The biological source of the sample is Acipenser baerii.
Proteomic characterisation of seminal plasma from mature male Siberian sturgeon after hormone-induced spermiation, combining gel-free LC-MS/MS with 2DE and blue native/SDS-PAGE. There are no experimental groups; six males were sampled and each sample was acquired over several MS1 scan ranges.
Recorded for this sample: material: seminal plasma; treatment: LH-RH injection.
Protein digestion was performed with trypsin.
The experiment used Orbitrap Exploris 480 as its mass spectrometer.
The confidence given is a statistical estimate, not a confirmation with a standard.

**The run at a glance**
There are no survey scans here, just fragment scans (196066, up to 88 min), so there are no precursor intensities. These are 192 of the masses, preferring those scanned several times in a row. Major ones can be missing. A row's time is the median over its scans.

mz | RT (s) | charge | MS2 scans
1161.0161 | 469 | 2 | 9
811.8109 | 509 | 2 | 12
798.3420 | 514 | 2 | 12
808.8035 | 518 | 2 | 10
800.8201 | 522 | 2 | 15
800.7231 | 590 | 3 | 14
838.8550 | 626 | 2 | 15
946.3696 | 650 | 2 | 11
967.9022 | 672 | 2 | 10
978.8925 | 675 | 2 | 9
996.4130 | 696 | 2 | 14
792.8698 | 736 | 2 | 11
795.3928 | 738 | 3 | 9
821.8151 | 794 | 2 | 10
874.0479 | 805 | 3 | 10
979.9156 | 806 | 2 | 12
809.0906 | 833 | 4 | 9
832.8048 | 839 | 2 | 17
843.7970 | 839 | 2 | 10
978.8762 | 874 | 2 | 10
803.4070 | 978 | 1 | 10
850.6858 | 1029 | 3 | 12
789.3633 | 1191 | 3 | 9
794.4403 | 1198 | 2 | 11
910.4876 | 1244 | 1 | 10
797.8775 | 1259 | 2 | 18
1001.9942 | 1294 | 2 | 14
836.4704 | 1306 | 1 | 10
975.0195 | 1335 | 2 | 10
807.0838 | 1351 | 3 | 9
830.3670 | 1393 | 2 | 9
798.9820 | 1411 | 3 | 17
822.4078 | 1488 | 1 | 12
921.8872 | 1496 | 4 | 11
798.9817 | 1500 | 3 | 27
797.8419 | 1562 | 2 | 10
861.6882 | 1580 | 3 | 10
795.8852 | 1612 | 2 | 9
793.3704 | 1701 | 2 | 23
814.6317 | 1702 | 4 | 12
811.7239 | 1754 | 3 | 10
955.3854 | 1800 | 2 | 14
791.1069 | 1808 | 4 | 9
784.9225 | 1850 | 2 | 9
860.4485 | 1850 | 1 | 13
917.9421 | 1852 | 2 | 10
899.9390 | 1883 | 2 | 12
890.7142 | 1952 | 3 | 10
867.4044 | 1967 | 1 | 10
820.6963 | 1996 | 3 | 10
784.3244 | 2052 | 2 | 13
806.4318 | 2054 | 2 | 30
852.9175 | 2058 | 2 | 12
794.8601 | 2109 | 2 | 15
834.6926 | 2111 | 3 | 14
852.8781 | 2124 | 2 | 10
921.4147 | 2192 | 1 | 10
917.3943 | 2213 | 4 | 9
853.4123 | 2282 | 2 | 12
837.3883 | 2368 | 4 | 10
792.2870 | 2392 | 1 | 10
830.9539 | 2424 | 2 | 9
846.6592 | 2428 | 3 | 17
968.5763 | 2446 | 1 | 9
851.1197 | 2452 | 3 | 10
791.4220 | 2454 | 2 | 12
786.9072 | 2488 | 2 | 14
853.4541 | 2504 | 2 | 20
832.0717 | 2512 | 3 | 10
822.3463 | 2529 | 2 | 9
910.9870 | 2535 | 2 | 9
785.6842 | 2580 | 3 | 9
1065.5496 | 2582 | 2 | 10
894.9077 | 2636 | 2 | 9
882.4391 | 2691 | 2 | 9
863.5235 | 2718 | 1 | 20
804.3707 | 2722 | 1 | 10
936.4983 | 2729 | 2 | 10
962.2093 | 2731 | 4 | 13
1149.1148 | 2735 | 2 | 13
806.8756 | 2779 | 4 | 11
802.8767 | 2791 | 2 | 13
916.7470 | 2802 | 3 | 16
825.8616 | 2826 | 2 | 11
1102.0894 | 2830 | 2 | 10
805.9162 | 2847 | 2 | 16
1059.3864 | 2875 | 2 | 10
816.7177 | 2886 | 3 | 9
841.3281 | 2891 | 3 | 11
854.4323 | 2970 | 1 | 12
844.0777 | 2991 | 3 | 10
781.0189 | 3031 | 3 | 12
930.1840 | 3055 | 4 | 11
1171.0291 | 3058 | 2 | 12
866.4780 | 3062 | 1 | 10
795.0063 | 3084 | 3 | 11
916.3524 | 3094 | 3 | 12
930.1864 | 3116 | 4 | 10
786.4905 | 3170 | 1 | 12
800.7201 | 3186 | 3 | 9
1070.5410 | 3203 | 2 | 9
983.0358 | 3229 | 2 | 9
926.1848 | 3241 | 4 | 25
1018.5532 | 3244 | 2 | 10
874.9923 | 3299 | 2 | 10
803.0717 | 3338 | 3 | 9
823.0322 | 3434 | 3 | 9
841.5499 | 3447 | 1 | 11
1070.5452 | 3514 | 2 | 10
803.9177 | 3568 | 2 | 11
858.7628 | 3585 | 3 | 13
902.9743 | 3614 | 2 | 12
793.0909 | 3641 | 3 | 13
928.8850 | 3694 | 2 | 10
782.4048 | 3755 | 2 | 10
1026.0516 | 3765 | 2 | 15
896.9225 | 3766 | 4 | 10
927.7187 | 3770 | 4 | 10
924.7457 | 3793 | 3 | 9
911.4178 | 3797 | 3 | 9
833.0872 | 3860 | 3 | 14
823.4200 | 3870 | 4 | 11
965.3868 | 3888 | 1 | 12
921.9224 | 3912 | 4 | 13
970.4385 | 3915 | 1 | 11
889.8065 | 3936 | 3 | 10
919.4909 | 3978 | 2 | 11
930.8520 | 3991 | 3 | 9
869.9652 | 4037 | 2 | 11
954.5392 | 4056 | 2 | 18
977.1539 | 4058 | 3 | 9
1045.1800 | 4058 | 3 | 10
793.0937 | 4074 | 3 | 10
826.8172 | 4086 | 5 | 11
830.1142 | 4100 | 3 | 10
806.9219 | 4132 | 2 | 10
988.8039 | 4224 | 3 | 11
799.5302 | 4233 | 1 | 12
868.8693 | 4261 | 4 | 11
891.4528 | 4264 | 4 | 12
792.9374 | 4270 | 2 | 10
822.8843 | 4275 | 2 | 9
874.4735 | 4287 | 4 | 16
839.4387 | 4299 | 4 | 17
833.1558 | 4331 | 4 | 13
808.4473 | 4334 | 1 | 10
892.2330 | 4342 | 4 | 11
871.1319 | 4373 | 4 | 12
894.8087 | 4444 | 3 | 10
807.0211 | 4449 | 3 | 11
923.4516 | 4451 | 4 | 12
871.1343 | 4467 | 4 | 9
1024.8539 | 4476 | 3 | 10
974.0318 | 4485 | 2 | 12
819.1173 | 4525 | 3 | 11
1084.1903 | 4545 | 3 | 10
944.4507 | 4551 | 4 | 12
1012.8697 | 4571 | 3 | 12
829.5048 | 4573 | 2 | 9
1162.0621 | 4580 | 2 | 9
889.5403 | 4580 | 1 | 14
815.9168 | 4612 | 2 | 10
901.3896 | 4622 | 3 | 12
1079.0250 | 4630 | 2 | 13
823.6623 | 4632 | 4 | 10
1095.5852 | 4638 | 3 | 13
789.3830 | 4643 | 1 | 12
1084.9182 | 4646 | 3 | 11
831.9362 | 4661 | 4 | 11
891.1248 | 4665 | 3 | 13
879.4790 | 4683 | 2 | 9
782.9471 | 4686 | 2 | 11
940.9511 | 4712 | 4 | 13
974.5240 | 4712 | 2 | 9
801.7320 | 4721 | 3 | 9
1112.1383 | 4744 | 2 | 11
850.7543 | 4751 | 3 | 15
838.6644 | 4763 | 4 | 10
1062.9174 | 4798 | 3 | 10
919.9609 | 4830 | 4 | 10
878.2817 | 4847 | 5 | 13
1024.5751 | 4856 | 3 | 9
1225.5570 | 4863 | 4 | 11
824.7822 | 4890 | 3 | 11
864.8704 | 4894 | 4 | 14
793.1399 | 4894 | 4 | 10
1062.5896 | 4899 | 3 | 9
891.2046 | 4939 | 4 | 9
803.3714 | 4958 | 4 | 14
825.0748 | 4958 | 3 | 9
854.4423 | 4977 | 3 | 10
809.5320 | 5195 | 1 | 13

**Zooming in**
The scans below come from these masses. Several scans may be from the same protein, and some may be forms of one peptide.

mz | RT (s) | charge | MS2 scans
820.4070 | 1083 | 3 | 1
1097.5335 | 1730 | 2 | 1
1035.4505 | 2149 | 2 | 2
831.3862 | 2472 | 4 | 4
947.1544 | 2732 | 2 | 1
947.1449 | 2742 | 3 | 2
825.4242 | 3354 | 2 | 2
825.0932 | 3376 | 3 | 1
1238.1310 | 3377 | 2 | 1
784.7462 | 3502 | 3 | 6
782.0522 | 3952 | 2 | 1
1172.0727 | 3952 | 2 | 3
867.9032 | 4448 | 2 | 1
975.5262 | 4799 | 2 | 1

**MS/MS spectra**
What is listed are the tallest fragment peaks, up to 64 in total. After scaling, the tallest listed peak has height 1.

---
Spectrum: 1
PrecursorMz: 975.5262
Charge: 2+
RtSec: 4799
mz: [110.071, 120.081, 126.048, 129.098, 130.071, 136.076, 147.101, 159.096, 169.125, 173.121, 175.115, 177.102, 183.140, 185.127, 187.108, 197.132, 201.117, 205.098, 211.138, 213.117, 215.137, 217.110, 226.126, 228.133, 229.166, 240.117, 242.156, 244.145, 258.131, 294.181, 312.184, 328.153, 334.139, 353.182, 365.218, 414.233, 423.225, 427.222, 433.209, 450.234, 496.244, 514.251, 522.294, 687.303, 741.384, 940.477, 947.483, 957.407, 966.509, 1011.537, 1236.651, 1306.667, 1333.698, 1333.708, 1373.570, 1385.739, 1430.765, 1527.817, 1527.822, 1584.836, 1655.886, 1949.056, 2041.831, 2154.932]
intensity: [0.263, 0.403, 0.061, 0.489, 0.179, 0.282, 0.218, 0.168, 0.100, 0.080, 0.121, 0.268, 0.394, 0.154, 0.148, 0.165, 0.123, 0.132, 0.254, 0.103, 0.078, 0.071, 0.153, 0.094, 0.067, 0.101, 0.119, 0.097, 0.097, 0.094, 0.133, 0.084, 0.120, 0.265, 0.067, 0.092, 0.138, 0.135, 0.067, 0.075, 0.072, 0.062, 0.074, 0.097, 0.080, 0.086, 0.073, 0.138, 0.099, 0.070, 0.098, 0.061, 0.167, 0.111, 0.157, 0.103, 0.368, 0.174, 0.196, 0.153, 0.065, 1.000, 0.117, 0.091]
Matched peaks: no ion series assigned
Proposed sequence: unassigned

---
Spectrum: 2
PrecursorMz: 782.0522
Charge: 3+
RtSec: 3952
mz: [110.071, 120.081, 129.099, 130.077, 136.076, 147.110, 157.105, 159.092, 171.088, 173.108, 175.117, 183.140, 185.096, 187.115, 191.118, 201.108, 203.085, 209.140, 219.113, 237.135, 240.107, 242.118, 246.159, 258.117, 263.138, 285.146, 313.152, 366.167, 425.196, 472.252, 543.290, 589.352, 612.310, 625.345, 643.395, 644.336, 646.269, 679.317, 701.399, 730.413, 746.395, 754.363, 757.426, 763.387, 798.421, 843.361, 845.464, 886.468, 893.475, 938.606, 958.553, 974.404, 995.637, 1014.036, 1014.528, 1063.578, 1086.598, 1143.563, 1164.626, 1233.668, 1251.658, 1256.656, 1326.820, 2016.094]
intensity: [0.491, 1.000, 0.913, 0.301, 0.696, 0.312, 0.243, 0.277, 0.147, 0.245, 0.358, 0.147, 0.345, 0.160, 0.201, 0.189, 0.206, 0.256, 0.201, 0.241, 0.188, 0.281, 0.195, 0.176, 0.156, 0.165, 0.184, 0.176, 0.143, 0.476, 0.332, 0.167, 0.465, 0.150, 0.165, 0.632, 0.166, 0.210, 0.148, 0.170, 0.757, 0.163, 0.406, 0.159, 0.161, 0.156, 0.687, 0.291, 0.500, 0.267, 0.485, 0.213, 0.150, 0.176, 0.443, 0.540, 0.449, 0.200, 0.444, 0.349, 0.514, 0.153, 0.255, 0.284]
Matched peaks:
* 175.117 = y1
* 246.159 = y2
* 472.252 = y4
* 543.290 = y5
* 644.336 = y6
* 757.426 = y7
* 886.468 = y8
* 1014.528 = y9
* 1143.563 = y10
* 1256.656 = y11
* 798.421 = y14++
* 219.113 = b2
* 974.404 = b9
* 263.138 = y5-H2O++
* 191.118 = a2
* 120.081 = F immonium
Proposed sequence: AFVEEGDPEILEQELTAPEAR at M+1
Confidence: firm, 99%
Protein: Spondin-2 (EOD39_11592, A0A444UN80, Acipenser ruthenus)

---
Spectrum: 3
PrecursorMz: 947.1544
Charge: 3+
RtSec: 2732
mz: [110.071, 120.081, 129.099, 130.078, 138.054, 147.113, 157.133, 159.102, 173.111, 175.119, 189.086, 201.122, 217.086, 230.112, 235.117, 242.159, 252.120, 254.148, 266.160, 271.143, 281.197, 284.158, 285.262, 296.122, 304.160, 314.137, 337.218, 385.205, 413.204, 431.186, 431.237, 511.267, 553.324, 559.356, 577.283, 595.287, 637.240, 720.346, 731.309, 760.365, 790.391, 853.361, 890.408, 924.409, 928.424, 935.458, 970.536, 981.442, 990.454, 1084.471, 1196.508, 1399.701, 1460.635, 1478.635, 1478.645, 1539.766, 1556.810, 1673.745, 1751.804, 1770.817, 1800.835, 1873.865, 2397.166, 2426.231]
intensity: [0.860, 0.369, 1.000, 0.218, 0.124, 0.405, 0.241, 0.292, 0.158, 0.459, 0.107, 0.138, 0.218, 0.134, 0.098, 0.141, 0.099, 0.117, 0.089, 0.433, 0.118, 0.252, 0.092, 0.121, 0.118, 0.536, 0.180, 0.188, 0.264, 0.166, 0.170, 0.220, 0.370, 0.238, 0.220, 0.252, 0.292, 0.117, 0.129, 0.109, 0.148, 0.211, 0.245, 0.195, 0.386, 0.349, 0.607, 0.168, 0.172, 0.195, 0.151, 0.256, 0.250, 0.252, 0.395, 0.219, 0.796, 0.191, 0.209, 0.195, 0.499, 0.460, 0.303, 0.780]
Matched peaks:
* 147.113 = y1
* 431.237 = y3
* 970.536 = y8
* 1399.701 = y12
* 314.137 = b3
* 413.204 = b4
* 990.454 = b9
* 1770.817 = b16
* 935.458 = b17++
* 266.160 = y2-H2O
* 296.122 = b3-H2O
* 110.071 = H immonium
* 120.081 = F immonium
Proposed sequence: TPDVPHEDVITVHSENVPESLIFHK
Confidence: good, 90%
Protein: Calcium-binding tyrosine phosphorylation-regulated protein (EOD39_9551, A0A662YX02, Acipenser ruthenus)

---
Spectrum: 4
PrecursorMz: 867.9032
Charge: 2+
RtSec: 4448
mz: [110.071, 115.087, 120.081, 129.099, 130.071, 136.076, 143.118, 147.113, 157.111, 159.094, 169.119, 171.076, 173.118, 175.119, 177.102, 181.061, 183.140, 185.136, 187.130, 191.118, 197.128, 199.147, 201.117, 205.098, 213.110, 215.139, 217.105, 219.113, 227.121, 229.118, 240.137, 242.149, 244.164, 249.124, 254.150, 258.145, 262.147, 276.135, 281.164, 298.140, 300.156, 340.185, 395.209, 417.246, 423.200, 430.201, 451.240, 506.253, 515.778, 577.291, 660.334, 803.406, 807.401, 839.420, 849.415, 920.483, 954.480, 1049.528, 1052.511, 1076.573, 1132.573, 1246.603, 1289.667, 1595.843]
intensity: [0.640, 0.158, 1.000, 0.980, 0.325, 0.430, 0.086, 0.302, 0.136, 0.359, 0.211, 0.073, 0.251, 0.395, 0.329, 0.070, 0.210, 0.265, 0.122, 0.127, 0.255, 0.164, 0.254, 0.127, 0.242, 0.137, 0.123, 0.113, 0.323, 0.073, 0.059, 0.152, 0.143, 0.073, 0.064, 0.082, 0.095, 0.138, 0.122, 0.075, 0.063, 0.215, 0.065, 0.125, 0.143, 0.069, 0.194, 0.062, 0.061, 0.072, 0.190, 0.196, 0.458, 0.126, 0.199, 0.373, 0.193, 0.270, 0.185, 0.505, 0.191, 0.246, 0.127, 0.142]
Matched peaks:
* 175.119 = y1
* 417.246 = y3
* 660.334 = y5
* 807.401 = y6
* 920.483 = y7
* 1049.528 = y8
* 219.113 = b2
* 276.135 = b3
* 423.200 = b4
* 1246.603 = y10-CH4SO
* 191.118 = a2
* 395.209 = a4
* 120.081 = F immonium
Proposed sequence: AFGFNM(+15.99)EIFNELER at M+2
Confidence: fair, 80%
Other candidates: AFGFN(+0.98)M(+15.99)EIFNELER at M+1 (speculative, 15%)
Protein: heme oxygenase (biliverdin-producing) (EOD39_0231, A0A444UBA3, Acipenser ruthenus)

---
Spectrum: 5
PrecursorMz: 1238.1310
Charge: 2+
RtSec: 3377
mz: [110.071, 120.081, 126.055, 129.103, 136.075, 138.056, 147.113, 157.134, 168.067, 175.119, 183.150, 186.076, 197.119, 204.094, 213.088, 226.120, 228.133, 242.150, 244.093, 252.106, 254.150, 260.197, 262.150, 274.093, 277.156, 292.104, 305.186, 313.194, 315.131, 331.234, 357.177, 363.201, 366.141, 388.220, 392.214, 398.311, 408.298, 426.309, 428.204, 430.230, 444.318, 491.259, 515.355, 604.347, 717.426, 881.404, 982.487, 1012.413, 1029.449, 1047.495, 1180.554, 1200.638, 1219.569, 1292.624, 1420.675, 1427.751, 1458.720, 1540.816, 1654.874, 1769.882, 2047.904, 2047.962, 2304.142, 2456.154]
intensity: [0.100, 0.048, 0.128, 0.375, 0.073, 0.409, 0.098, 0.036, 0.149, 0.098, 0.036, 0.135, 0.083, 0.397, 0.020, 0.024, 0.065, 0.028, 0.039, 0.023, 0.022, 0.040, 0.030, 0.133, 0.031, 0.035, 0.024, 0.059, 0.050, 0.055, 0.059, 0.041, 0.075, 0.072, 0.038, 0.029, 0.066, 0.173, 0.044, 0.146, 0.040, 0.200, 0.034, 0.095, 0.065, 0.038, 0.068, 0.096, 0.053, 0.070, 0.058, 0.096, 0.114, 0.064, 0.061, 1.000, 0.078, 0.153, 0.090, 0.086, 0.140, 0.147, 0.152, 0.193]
Matched peaks:
* 147.113 = y1
* 305.186 = y3
* 392.214 = y4
* 982.487 = y9
* 1292.624 = y11
* 1420.675 = y12
* 2047.962 = y19
* 426.309 = b4
* 129.103 = y1-H2O
* 408.298 = b4-H2O
* 157.134 = a2
* 398.311 = a4
* 120.081 = F immonium
* 136.075 = Y immonium
Proposed sequence: ALKLPSTGEGVQFYTFDNISSAK at M+2
Confidence: good, 85%
Protein: heme oxygenase (biliverdin-producing) (EOD39_0231, A0A444UBA3, Acipenser ruthenus)

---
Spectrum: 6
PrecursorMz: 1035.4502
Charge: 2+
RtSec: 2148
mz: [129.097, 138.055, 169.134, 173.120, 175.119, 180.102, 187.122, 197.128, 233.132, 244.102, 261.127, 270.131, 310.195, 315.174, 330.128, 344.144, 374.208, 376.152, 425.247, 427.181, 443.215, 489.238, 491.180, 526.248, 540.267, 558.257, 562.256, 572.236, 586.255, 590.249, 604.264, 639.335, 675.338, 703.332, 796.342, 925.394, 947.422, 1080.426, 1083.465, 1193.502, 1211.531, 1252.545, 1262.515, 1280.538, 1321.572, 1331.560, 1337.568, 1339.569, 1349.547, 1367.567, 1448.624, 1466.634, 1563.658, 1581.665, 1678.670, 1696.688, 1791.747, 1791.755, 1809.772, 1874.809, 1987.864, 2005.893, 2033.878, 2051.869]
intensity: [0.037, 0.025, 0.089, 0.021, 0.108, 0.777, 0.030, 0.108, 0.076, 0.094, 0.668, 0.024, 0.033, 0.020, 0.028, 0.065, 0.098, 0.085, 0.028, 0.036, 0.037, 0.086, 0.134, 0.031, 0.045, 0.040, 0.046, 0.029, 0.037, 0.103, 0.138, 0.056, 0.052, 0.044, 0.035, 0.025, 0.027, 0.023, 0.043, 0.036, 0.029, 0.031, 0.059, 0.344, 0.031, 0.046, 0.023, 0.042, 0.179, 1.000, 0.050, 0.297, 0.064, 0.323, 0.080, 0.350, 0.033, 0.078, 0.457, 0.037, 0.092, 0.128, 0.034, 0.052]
Matched peaks: no ion series assigned
Proposed sequence: unknown

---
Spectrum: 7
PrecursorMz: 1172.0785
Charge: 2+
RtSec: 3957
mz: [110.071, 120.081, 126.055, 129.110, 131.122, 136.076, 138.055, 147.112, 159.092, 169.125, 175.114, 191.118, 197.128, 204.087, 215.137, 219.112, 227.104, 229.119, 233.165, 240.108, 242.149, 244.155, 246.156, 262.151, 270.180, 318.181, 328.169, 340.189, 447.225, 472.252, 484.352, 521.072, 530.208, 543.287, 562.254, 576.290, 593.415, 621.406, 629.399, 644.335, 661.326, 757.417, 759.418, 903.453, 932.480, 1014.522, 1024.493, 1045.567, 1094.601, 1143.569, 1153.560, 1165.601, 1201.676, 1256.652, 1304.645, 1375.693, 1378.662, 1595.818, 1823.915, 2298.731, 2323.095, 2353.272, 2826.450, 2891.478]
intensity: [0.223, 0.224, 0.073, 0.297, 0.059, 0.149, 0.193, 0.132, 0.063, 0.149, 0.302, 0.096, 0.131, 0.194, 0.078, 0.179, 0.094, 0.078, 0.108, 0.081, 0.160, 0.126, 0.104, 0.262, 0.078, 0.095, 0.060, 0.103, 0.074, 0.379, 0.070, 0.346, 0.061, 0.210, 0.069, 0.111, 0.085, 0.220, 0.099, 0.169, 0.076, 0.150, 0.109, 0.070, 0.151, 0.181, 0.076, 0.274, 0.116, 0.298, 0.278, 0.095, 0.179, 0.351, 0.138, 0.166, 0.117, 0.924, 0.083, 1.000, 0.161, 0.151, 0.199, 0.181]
Matched peaks:
* 246.156 = y2
* 472.252 = y4
* 543.287 = y5
* 644.335 = y6
* 757.417 = y7
* 1014.522 = y9
* 1143.569 = y10
* 1256.652 = y11
* 1595.818 = y14
* 219.112 = b2
* 318.181 = b3
* 447.225 = b4
* 191.118 = a2
* 340.189 = internal PEI
* 120.081 = F immonium
Proposed sequence: AFVEEGDPEILEQELTAPEAR
Confidence: firm, 99%
Protein: Spondin-2 (EOD39_11592, A0A444UN80, Acipenser ruthenus)

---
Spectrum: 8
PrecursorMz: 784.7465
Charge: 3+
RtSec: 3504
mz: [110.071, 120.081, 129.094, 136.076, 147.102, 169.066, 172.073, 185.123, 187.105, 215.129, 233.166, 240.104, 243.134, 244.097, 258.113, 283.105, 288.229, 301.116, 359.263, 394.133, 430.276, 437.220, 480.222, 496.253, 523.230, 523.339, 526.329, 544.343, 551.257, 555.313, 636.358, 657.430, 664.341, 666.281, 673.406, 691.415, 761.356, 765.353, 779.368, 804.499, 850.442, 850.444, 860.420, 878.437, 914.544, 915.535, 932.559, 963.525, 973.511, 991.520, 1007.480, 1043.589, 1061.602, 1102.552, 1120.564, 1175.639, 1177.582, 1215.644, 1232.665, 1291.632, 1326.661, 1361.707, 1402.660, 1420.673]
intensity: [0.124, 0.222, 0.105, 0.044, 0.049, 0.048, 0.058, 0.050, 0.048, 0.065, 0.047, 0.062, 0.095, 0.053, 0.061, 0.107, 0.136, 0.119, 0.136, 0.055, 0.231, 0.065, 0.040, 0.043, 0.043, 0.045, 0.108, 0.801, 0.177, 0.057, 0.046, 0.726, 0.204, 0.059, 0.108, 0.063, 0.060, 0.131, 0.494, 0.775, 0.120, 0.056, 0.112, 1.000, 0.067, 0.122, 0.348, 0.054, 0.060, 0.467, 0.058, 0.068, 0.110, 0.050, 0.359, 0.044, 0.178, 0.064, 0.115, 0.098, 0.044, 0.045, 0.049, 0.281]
Matched peaks: no ion series assigned
Proposed sequence: none found

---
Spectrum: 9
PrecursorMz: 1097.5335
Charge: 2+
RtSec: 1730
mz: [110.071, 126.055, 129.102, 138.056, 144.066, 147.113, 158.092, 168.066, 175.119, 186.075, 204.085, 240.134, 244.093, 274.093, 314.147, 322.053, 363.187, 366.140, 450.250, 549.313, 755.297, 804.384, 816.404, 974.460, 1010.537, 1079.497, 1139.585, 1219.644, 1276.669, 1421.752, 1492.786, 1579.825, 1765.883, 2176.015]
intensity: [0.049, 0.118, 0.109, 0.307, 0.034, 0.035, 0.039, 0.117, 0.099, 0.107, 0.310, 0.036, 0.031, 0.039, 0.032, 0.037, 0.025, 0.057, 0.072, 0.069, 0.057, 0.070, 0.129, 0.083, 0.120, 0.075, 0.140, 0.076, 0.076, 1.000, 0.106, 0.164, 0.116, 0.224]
Matched peaks:
* 175.119 = y1
* 450.250 = y3
* 549.313 = y4
* 1010.537 = y8
* 1139.585 = y9
* 1421.752 = y12
* 1492.786 = y13
* 1579.825 = y14
* 1765.883 = y16
* 314.147 = b3
* 755.297 = b8-H2O
* 158.092 = a2
* 244.093 = internal QD
Proposed sequence: NAQDGESAPGKEYQAVVFQR
Confidence: firm, 99%
Protein: Calcium-binding tyrosine phosphorylation-regulated protein (EOD39_9551, A0A662YX02, Acipenser ruthenus)

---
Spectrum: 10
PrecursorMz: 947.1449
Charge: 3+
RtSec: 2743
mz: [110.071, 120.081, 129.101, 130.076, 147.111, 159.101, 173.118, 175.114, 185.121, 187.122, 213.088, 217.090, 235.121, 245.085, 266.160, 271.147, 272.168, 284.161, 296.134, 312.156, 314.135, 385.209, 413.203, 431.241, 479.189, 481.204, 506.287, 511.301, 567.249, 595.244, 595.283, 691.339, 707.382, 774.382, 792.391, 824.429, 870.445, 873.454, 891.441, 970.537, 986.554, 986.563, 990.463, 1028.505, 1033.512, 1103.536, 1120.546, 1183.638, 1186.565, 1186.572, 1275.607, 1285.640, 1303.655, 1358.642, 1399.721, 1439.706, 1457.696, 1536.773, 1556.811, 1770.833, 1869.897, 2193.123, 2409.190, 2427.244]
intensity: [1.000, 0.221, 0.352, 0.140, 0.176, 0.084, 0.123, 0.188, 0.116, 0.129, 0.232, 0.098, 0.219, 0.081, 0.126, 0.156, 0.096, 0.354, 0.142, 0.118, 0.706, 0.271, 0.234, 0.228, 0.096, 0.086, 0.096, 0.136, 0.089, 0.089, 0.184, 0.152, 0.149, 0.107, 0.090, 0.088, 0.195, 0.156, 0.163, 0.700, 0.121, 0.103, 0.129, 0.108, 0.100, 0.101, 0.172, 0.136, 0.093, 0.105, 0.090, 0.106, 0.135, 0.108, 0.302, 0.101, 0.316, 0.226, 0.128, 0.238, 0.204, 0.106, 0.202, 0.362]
The same precursor as scan 3 and at about the same time. Shared peaks include scan 3's b3, b4, b9, b16, y1, y3, y8 and y12.
Matched peaks:
* 147.111 = y1
* 431.241 = y3
* 970.537 = y8
* 1183.638 = y10
* 1399.721 = y12
* 1536.773 = y13
* 2193.123 = y19
* 2427.244 = y21
* 314.135 = b3
* 413.203 = b4
* 990.463 = b9
* 1103.536 = b10
* 1303.655 = b12
* 1770.833 = b16
* 1869.897 = b17
* 2409.190 = b22
* 129.101 = y1-H2O
* 266.160 = y2-H2O
* 1186.572 = b11-H2O
* 1285.640 = b12-H2O
* 385.209 = a4
* 213.088 = internal PD
* 235.121 = internal PH
* 312.156 = internal PDV
* 479.189 = internal PHED
* 481.204 = internal HEDV
* 511.301 = internal LIFH
* 691.339 = internal PHEDVI
* 110.071 = H immonium
* 120.081 = F immonium
Proposed sequence: TPDVPHEDVITVHSENVPESLIFHK
Confidence: firm, 99%
Protein: Calcium-binding tyrosine phosphorylation-regulated protein (EOD39_9551, A0A662YX02, Acipenser ruthenus)

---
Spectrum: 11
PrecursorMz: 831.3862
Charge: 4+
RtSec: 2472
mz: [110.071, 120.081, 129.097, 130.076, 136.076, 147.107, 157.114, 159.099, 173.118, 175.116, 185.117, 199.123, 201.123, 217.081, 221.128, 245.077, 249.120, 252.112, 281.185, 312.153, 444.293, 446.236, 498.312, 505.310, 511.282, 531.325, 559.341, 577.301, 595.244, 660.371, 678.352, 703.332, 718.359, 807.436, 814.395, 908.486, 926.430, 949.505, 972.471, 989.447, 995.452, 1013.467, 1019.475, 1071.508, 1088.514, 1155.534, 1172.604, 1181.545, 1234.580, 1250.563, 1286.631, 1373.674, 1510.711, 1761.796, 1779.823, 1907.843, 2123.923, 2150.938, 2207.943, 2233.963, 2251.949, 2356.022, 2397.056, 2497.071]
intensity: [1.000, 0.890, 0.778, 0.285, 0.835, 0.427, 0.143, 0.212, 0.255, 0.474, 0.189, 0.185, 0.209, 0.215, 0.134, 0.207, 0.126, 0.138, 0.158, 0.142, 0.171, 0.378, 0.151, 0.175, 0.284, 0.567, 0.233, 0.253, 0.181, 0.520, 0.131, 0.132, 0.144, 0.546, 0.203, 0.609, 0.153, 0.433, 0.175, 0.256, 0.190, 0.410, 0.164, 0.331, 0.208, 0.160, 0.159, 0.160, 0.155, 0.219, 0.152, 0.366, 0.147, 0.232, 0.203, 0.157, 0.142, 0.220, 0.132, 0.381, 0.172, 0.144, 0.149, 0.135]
Matched peaks:
* 175.116 = y1
* 444.293 = y4
* 531.325 = y5
* 660.371 = y6
* 807.436 = y7
* 908.486 = y8
* 1172.604 = y10
* 1286.631 = y11
* 1373.674 = y12
* 1510.711 = y13
* 1071.508 = y19++
* 1155.534 = y21++
* 2397.056 = y22
* 926.430 = b9
* 1013.467 = b10
* 1181.545 = b12
* 2150.938 = b21
* 2251.949 = b22
* 446.236 = y8-NH3++
* 1779.823 = y16-NH3
* 1019.475 = y18-NH3++
* 2123.923 = y19-H2O
* 995.452 = b10-H2O
* 1250.563 = b13-H2O
* 2233.963 = b22-H2O
* 217.081 = internal SE
* 110.071 = H immonium
* 120.081 = F immonium
* 136.076 = Y immonium
Proposed sequence: LGVAAFHN(+0.98)DSPASEEQGTHSNTYTFESGIVR
Confidence: fair, 80%
Protein: Calcium-binding tyrosine phosphorylation-regulated protein (EOD39_9551, A0A662YX02, Acipenser ruthenus), if the peptide is right

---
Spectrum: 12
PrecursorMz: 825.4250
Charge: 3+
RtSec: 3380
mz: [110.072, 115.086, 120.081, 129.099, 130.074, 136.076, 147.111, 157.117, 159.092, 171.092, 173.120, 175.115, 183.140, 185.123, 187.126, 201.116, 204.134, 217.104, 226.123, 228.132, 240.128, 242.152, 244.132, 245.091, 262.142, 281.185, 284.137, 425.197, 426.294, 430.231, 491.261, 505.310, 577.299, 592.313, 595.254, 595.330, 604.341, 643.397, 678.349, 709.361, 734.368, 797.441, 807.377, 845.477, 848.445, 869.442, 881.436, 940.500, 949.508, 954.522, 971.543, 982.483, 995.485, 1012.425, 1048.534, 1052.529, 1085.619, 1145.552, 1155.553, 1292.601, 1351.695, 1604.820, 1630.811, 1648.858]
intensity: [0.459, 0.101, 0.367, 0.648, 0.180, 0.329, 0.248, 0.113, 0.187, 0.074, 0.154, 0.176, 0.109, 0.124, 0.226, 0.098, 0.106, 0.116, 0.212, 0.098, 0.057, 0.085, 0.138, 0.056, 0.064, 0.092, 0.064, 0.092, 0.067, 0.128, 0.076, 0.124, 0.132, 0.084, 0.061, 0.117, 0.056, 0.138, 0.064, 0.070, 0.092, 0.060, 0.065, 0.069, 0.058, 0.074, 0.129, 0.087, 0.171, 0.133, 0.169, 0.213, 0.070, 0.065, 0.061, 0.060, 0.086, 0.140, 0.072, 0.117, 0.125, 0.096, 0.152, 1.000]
Matched peaks:
* 147.111 = y1
* 734.368 = y7
* 881.436 = y8
* 982.483 = y9
* 1145.552 = y10
* 1292.601 = y11
* 157.117 = b3++
* 954.522 = b10
* 1155.553 = b22-NH3++
* 120.081 = F immonium
* 136.076 = Y immonium
Proposed sequence: ALKLPSTGEGVQFYTFDNISSAK at M+1
Confidence: good, 85%
Protein: heme oxygenase (biliverdin-producing) (EOD39_0231, A0A444UBA3, Acipenser ruthenus)

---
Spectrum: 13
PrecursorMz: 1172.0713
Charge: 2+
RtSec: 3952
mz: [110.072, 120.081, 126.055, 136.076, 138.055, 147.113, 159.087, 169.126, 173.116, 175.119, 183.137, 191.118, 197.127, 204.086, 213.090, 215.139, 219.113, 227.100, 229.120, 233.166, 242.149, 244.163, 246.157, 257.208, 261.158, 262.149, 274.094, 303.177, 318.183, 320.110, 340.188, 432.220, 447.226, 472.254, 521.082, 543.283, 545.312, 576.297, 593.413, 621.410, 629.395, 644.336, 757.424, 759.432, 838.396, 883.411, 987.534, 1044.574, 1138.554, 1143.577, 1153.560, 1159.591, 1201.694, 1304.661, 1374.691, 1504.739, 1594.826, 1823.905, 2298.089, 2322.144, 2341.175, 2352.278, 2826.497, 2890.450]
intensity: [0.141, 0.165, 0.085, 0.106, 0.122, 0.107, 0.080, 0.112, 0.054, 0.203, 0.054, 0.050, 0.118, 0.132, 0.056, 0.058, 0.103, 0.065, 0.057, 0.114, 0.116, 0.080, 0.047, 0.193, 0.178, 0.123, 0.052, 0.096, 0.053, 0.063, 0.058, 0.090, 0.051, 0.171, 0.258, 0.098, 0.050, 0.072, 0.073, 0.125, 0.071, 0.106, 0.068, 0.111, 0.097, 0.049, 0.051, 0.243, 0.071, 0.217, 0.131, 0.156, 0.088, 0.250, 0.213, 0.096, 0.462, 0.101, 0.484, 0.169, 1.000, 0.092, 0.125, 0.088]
Same precursor as scan 7 and at about the same time. The peaks in common include scan 7's b2, b3, b4, y2, y4, y6, y7 and y10.
Matched peaks:
* 175.119 = y1
* 246.157 = y2
* 472.254 = y4
* 644.336 = y6
* 757.424 = y7
* 1143.577 = y10
* 219.113 = b2
* 318.183 = b3
* 447.226 = b4
* 191.118 = a2
* 120.081 = F immonium
Proposed sequence: AFVEEGDPEILEQELTAPEAR
Confidence: firm, 99%
Protein: Spondin-2 (EOD39_11592, A0A444UN80, Acipenser ruthenus)

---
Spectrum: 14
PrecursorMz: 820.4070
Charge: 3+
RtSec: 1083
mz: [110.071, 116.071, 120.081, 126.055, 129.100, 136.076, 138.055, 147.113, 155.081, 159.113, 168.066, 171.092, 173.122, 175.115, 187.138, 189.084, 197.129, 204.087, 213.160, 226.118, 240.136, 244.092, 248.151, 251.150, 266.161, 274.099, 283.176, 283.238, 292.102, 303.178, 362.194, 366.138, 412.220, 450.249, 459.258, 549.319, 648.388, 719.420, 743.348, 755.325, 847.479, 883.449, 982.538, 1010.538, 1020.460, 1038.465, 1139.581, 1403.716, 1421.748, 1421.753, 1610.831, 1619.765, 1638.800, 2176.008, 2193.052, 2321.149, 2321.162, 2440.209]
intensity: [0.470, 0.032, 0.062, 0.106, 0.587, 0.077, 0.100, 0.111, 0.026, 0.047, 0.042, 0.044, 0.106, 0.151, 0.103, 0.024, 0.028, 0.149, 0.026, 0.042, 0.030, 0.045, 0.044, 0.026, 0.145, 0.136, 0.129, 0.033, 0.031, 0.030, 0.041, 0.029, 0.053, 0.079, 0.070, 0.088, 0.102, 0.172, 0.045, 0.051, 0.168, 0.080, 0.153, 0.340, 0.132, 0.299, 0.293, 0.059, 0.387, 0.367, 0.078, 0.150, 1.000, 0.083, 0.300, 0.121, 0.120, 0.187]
Relative to scan 9, this peptide measures about 265.15 Da heavier. The peaks in common include scan 9's y3, y4, y8, y9 and y12.
Matched peaks:
* 303.178 = y2
* 450.249 = y3
* 549.319 = y4
* 648.388 = y5
* 719.420 = y6
* 847.479 = y7
* 1010.538 = y8
* 1139.581 = y9
* 1421.753 = y12
* 883.449 = y16++
* 266.161 = b2
* 1038.465 = b10
* 1403.716 = y12-H2O
* 2176.008 = y20-H2O
* 248.151 = b2-H2O
* 362.194 = b3-H2O
* 1020.460 = b10-H2O
* 226.118 = internal APG
* 283.176 = internal PGK
* 412.220 = internal PGKE
* 110.071 = H immonium
* 120.081 = F immonium
* 136.076 = Y immonium
Proposed sequence: HKNAQDGESAPGKEYQAVVFQR
Confidence: firm, 99%
Protein: Calcium-binding tyrosine phosphorylation-regulated protein (EOD39_9551, A0A662YX02, Acipenser ruthenus)

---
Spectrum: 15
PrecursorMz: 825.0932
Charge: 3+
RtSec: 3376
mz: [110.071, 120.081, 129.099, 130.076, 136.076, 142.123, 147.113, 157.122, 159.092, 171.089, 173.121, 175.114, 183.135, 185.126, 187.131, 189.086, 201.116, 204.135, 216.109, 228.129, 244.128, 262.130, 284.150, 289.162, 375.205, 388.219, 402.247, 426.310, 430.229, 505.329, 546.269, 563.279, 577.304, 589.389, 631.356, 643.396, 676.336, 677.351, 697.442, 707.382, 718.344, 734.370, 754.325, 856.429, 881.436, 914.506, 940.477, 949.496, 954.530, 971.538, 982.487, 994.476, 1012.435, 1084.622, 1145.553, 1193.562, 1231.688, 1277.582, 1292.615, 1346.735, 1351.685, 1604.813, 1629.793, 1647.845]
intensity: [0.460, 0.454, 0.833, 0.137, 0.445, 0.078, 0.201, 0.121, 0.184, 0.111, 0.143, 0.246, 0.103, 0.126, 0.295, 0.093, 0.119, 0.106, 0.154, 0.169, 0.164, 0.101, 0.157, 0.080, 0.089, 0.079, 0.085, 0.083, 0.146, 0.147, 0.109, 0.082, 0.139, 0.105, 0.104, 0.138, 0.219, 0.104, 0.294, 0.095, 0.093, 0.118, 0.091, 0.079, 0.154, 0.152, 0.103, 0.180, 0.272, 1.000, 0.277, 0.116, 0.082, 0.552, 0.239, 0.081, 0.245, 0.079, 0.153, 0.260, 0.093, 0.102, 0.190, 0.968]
Matched peaks:
* 147.113 = y1
* 734.370 = y7
* 881.436 = y8
* 982.487 = y9
* 1145.553 = y10
* 1292.615 = y11
* 185.126 = b2
* 426.310 = b4
* 954.530 = b10
* 120.081 = F immonium
* 136.076 = Y immonium
Proposed sequence: ALKLPSTGEGVQFYTFDNISSAK
Confidence: good, 90%
Protein: heme oxygenase (biliverdin-producing) (EOD39_0231, A0A444UBA3, Acipenser ruthenus)

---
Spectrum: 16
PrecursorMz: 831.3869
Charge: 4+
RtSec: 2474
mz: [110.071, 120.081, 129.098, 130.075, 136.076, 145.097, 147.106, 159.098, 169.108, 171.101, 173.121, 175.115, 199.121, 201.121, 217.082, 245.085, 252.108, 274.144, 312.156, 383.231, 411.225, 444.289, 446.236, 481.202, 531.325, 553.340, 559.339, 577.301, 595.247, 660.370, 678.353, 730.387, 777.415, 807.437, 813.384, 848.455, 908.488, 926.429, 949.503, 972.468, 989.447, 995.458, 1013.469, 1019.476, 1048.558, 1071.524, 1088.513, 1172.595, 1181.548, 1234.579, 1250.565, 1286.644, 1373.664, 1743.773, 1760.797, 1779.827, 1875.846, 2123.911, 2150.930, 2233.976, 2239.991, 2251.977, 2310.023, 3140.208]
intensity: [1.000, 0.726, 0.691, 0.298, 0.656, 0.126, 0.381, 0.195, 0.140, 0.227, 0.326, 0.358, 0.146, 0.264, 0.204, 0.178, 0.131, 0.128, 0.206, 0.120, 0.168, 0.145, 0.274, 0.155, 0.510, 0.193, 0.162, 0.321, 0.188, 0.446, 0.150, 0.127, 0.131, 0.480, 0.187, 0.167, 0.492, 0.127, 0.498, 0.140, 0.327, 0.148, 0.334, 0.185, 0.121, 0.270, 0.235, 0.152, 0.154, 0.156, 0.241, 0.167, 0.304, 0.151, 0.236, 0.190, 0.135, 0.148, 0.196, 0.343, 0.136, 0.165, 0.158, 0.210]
Matched peaks:
* 444.289 = y4
* 531.325 = y5
* 660.370 = y6
* 807.437 = y7
* 908.488 = y8
* 1172.595 = y10
* 1286.644 = y11
* 1373.664 = y12
* 2310.023 = y21
* 926.429 = b9
* 1013.469 = b10
* 1181.548 = b12
* 2150.930 = b21
* 2251.977 = b22
* 446.236 = y8-NH3++
* 1779.827 = y16-NH3
* 1019.476 = y18-NH3++
* 995.458 = b10-H2O
* 1250.565 = b13-H2O
* 2233.976 = b22-H2O
* 217.082 = internal SE
* 110.071 = H immonium
* 120.081 = F immonium
* 136.076 = Y immonium
Proposed sequence: LGVAAFHN(+0.98)DSPASEEQGTHSNTYTFESGIVR
Confidence: fair, 80%
Protein: Calcium-binding tyrosine phosphorylation-regulated protein (EOD39_9551, A0A662YX02, Acipenser ruthenus), if the peptide is right

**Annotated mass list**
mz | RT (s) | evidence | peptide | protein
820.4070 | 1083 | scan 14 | HKNAQDGESAPGKEYQAVVFQR | Calcium-binding tyrosine phosphorylation-regulated protein (A0A662YX02)
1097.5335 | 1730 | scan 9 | NAQDGESAPGKEYQAVVFQR | Calcium-binding tyrosine phosphorylation-regulated protein (A0A662YX02)
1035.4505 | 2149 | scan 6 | unknown | -
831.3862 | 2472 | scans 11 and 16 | LGVAAFHN(+0.98)DSPASEEQGTHSNTYTFESGIVR (uncertain) | Calcium-binding tyrosine phosphorylation-regulated protein (A0A662YX02), if the peptide is right
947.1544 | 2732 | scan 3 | TPDVPHEDVITVHSENVPESLIFHK | Calcium-binding tyrosine phosphorylation-regulated protein (A0A662YX02)
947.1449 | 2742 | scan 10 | TPDVPHEDVITVHSENVPESLIFHK | Calcium-binding tyrosine phosphorylation-regulated protein (A0A662YX02)
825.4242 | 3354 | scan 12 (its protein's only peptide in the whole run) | ALKLPSTGEGVQFYTFDNISSAK at M+1 | heme oxygenase (biliverdin-producing) (A0A444UBA3) (rests on one peptide)
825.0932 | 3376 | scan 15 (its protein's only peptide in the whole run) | ALKLPSTGEGVQFYTFDNISSAK | heme oxygenase (biliverdin-producing) (A0A444UBA3) (rests on one peptide)
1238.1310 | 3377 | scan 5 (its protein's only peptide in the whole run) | ALKLPSTGEGVQFYTFDNISSAK at M+2 | heme oxygenase (biliverdin-producing) (A0A444UBA3) (rests on one peptide)
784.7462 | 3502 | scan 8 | unknown | -
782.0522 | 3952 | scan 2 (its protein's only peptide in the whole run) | AFVEEGDPEILEQELTAPEAR at M+1 | Spondin-2 (A0A444UN80) (rests on one peptide)
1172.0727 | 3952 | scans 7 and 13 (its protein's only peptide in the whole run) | AFVEEGDPEILEQELTAPEAR | Spondin-2 (A0A444UN80) (rests on one peptide)
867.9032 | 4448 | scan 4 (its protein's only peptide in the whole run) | AFGFNM(+15.99)EIFNELER at M+2 (uncertain) | heme oxygenase (biliverdin-producing) (A0A444UBA3) (rests on one peptide)
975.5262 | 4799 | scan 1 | unknown | -

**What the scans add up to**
- Scans 3, 9, 10 and 14: 3 peptides of Calcium-binding tyrosine phosphorylation-regulated protein (EOD39_9551, A0A662YX02, Acipenser ruthenus). These scans cover residues 145-169 and 190-211 of its 479 residues. Scans 11 and 16 may belong here too.
- Scans 4, 5, 12 and 15: 2 peptides of heme oxygenase (biliverdin-producing) (EOD39_0231, A0A444UBA3, Acipenser ruthenus). These scans cover residues 992-1014 and 1044-1057 of its 1132 residues.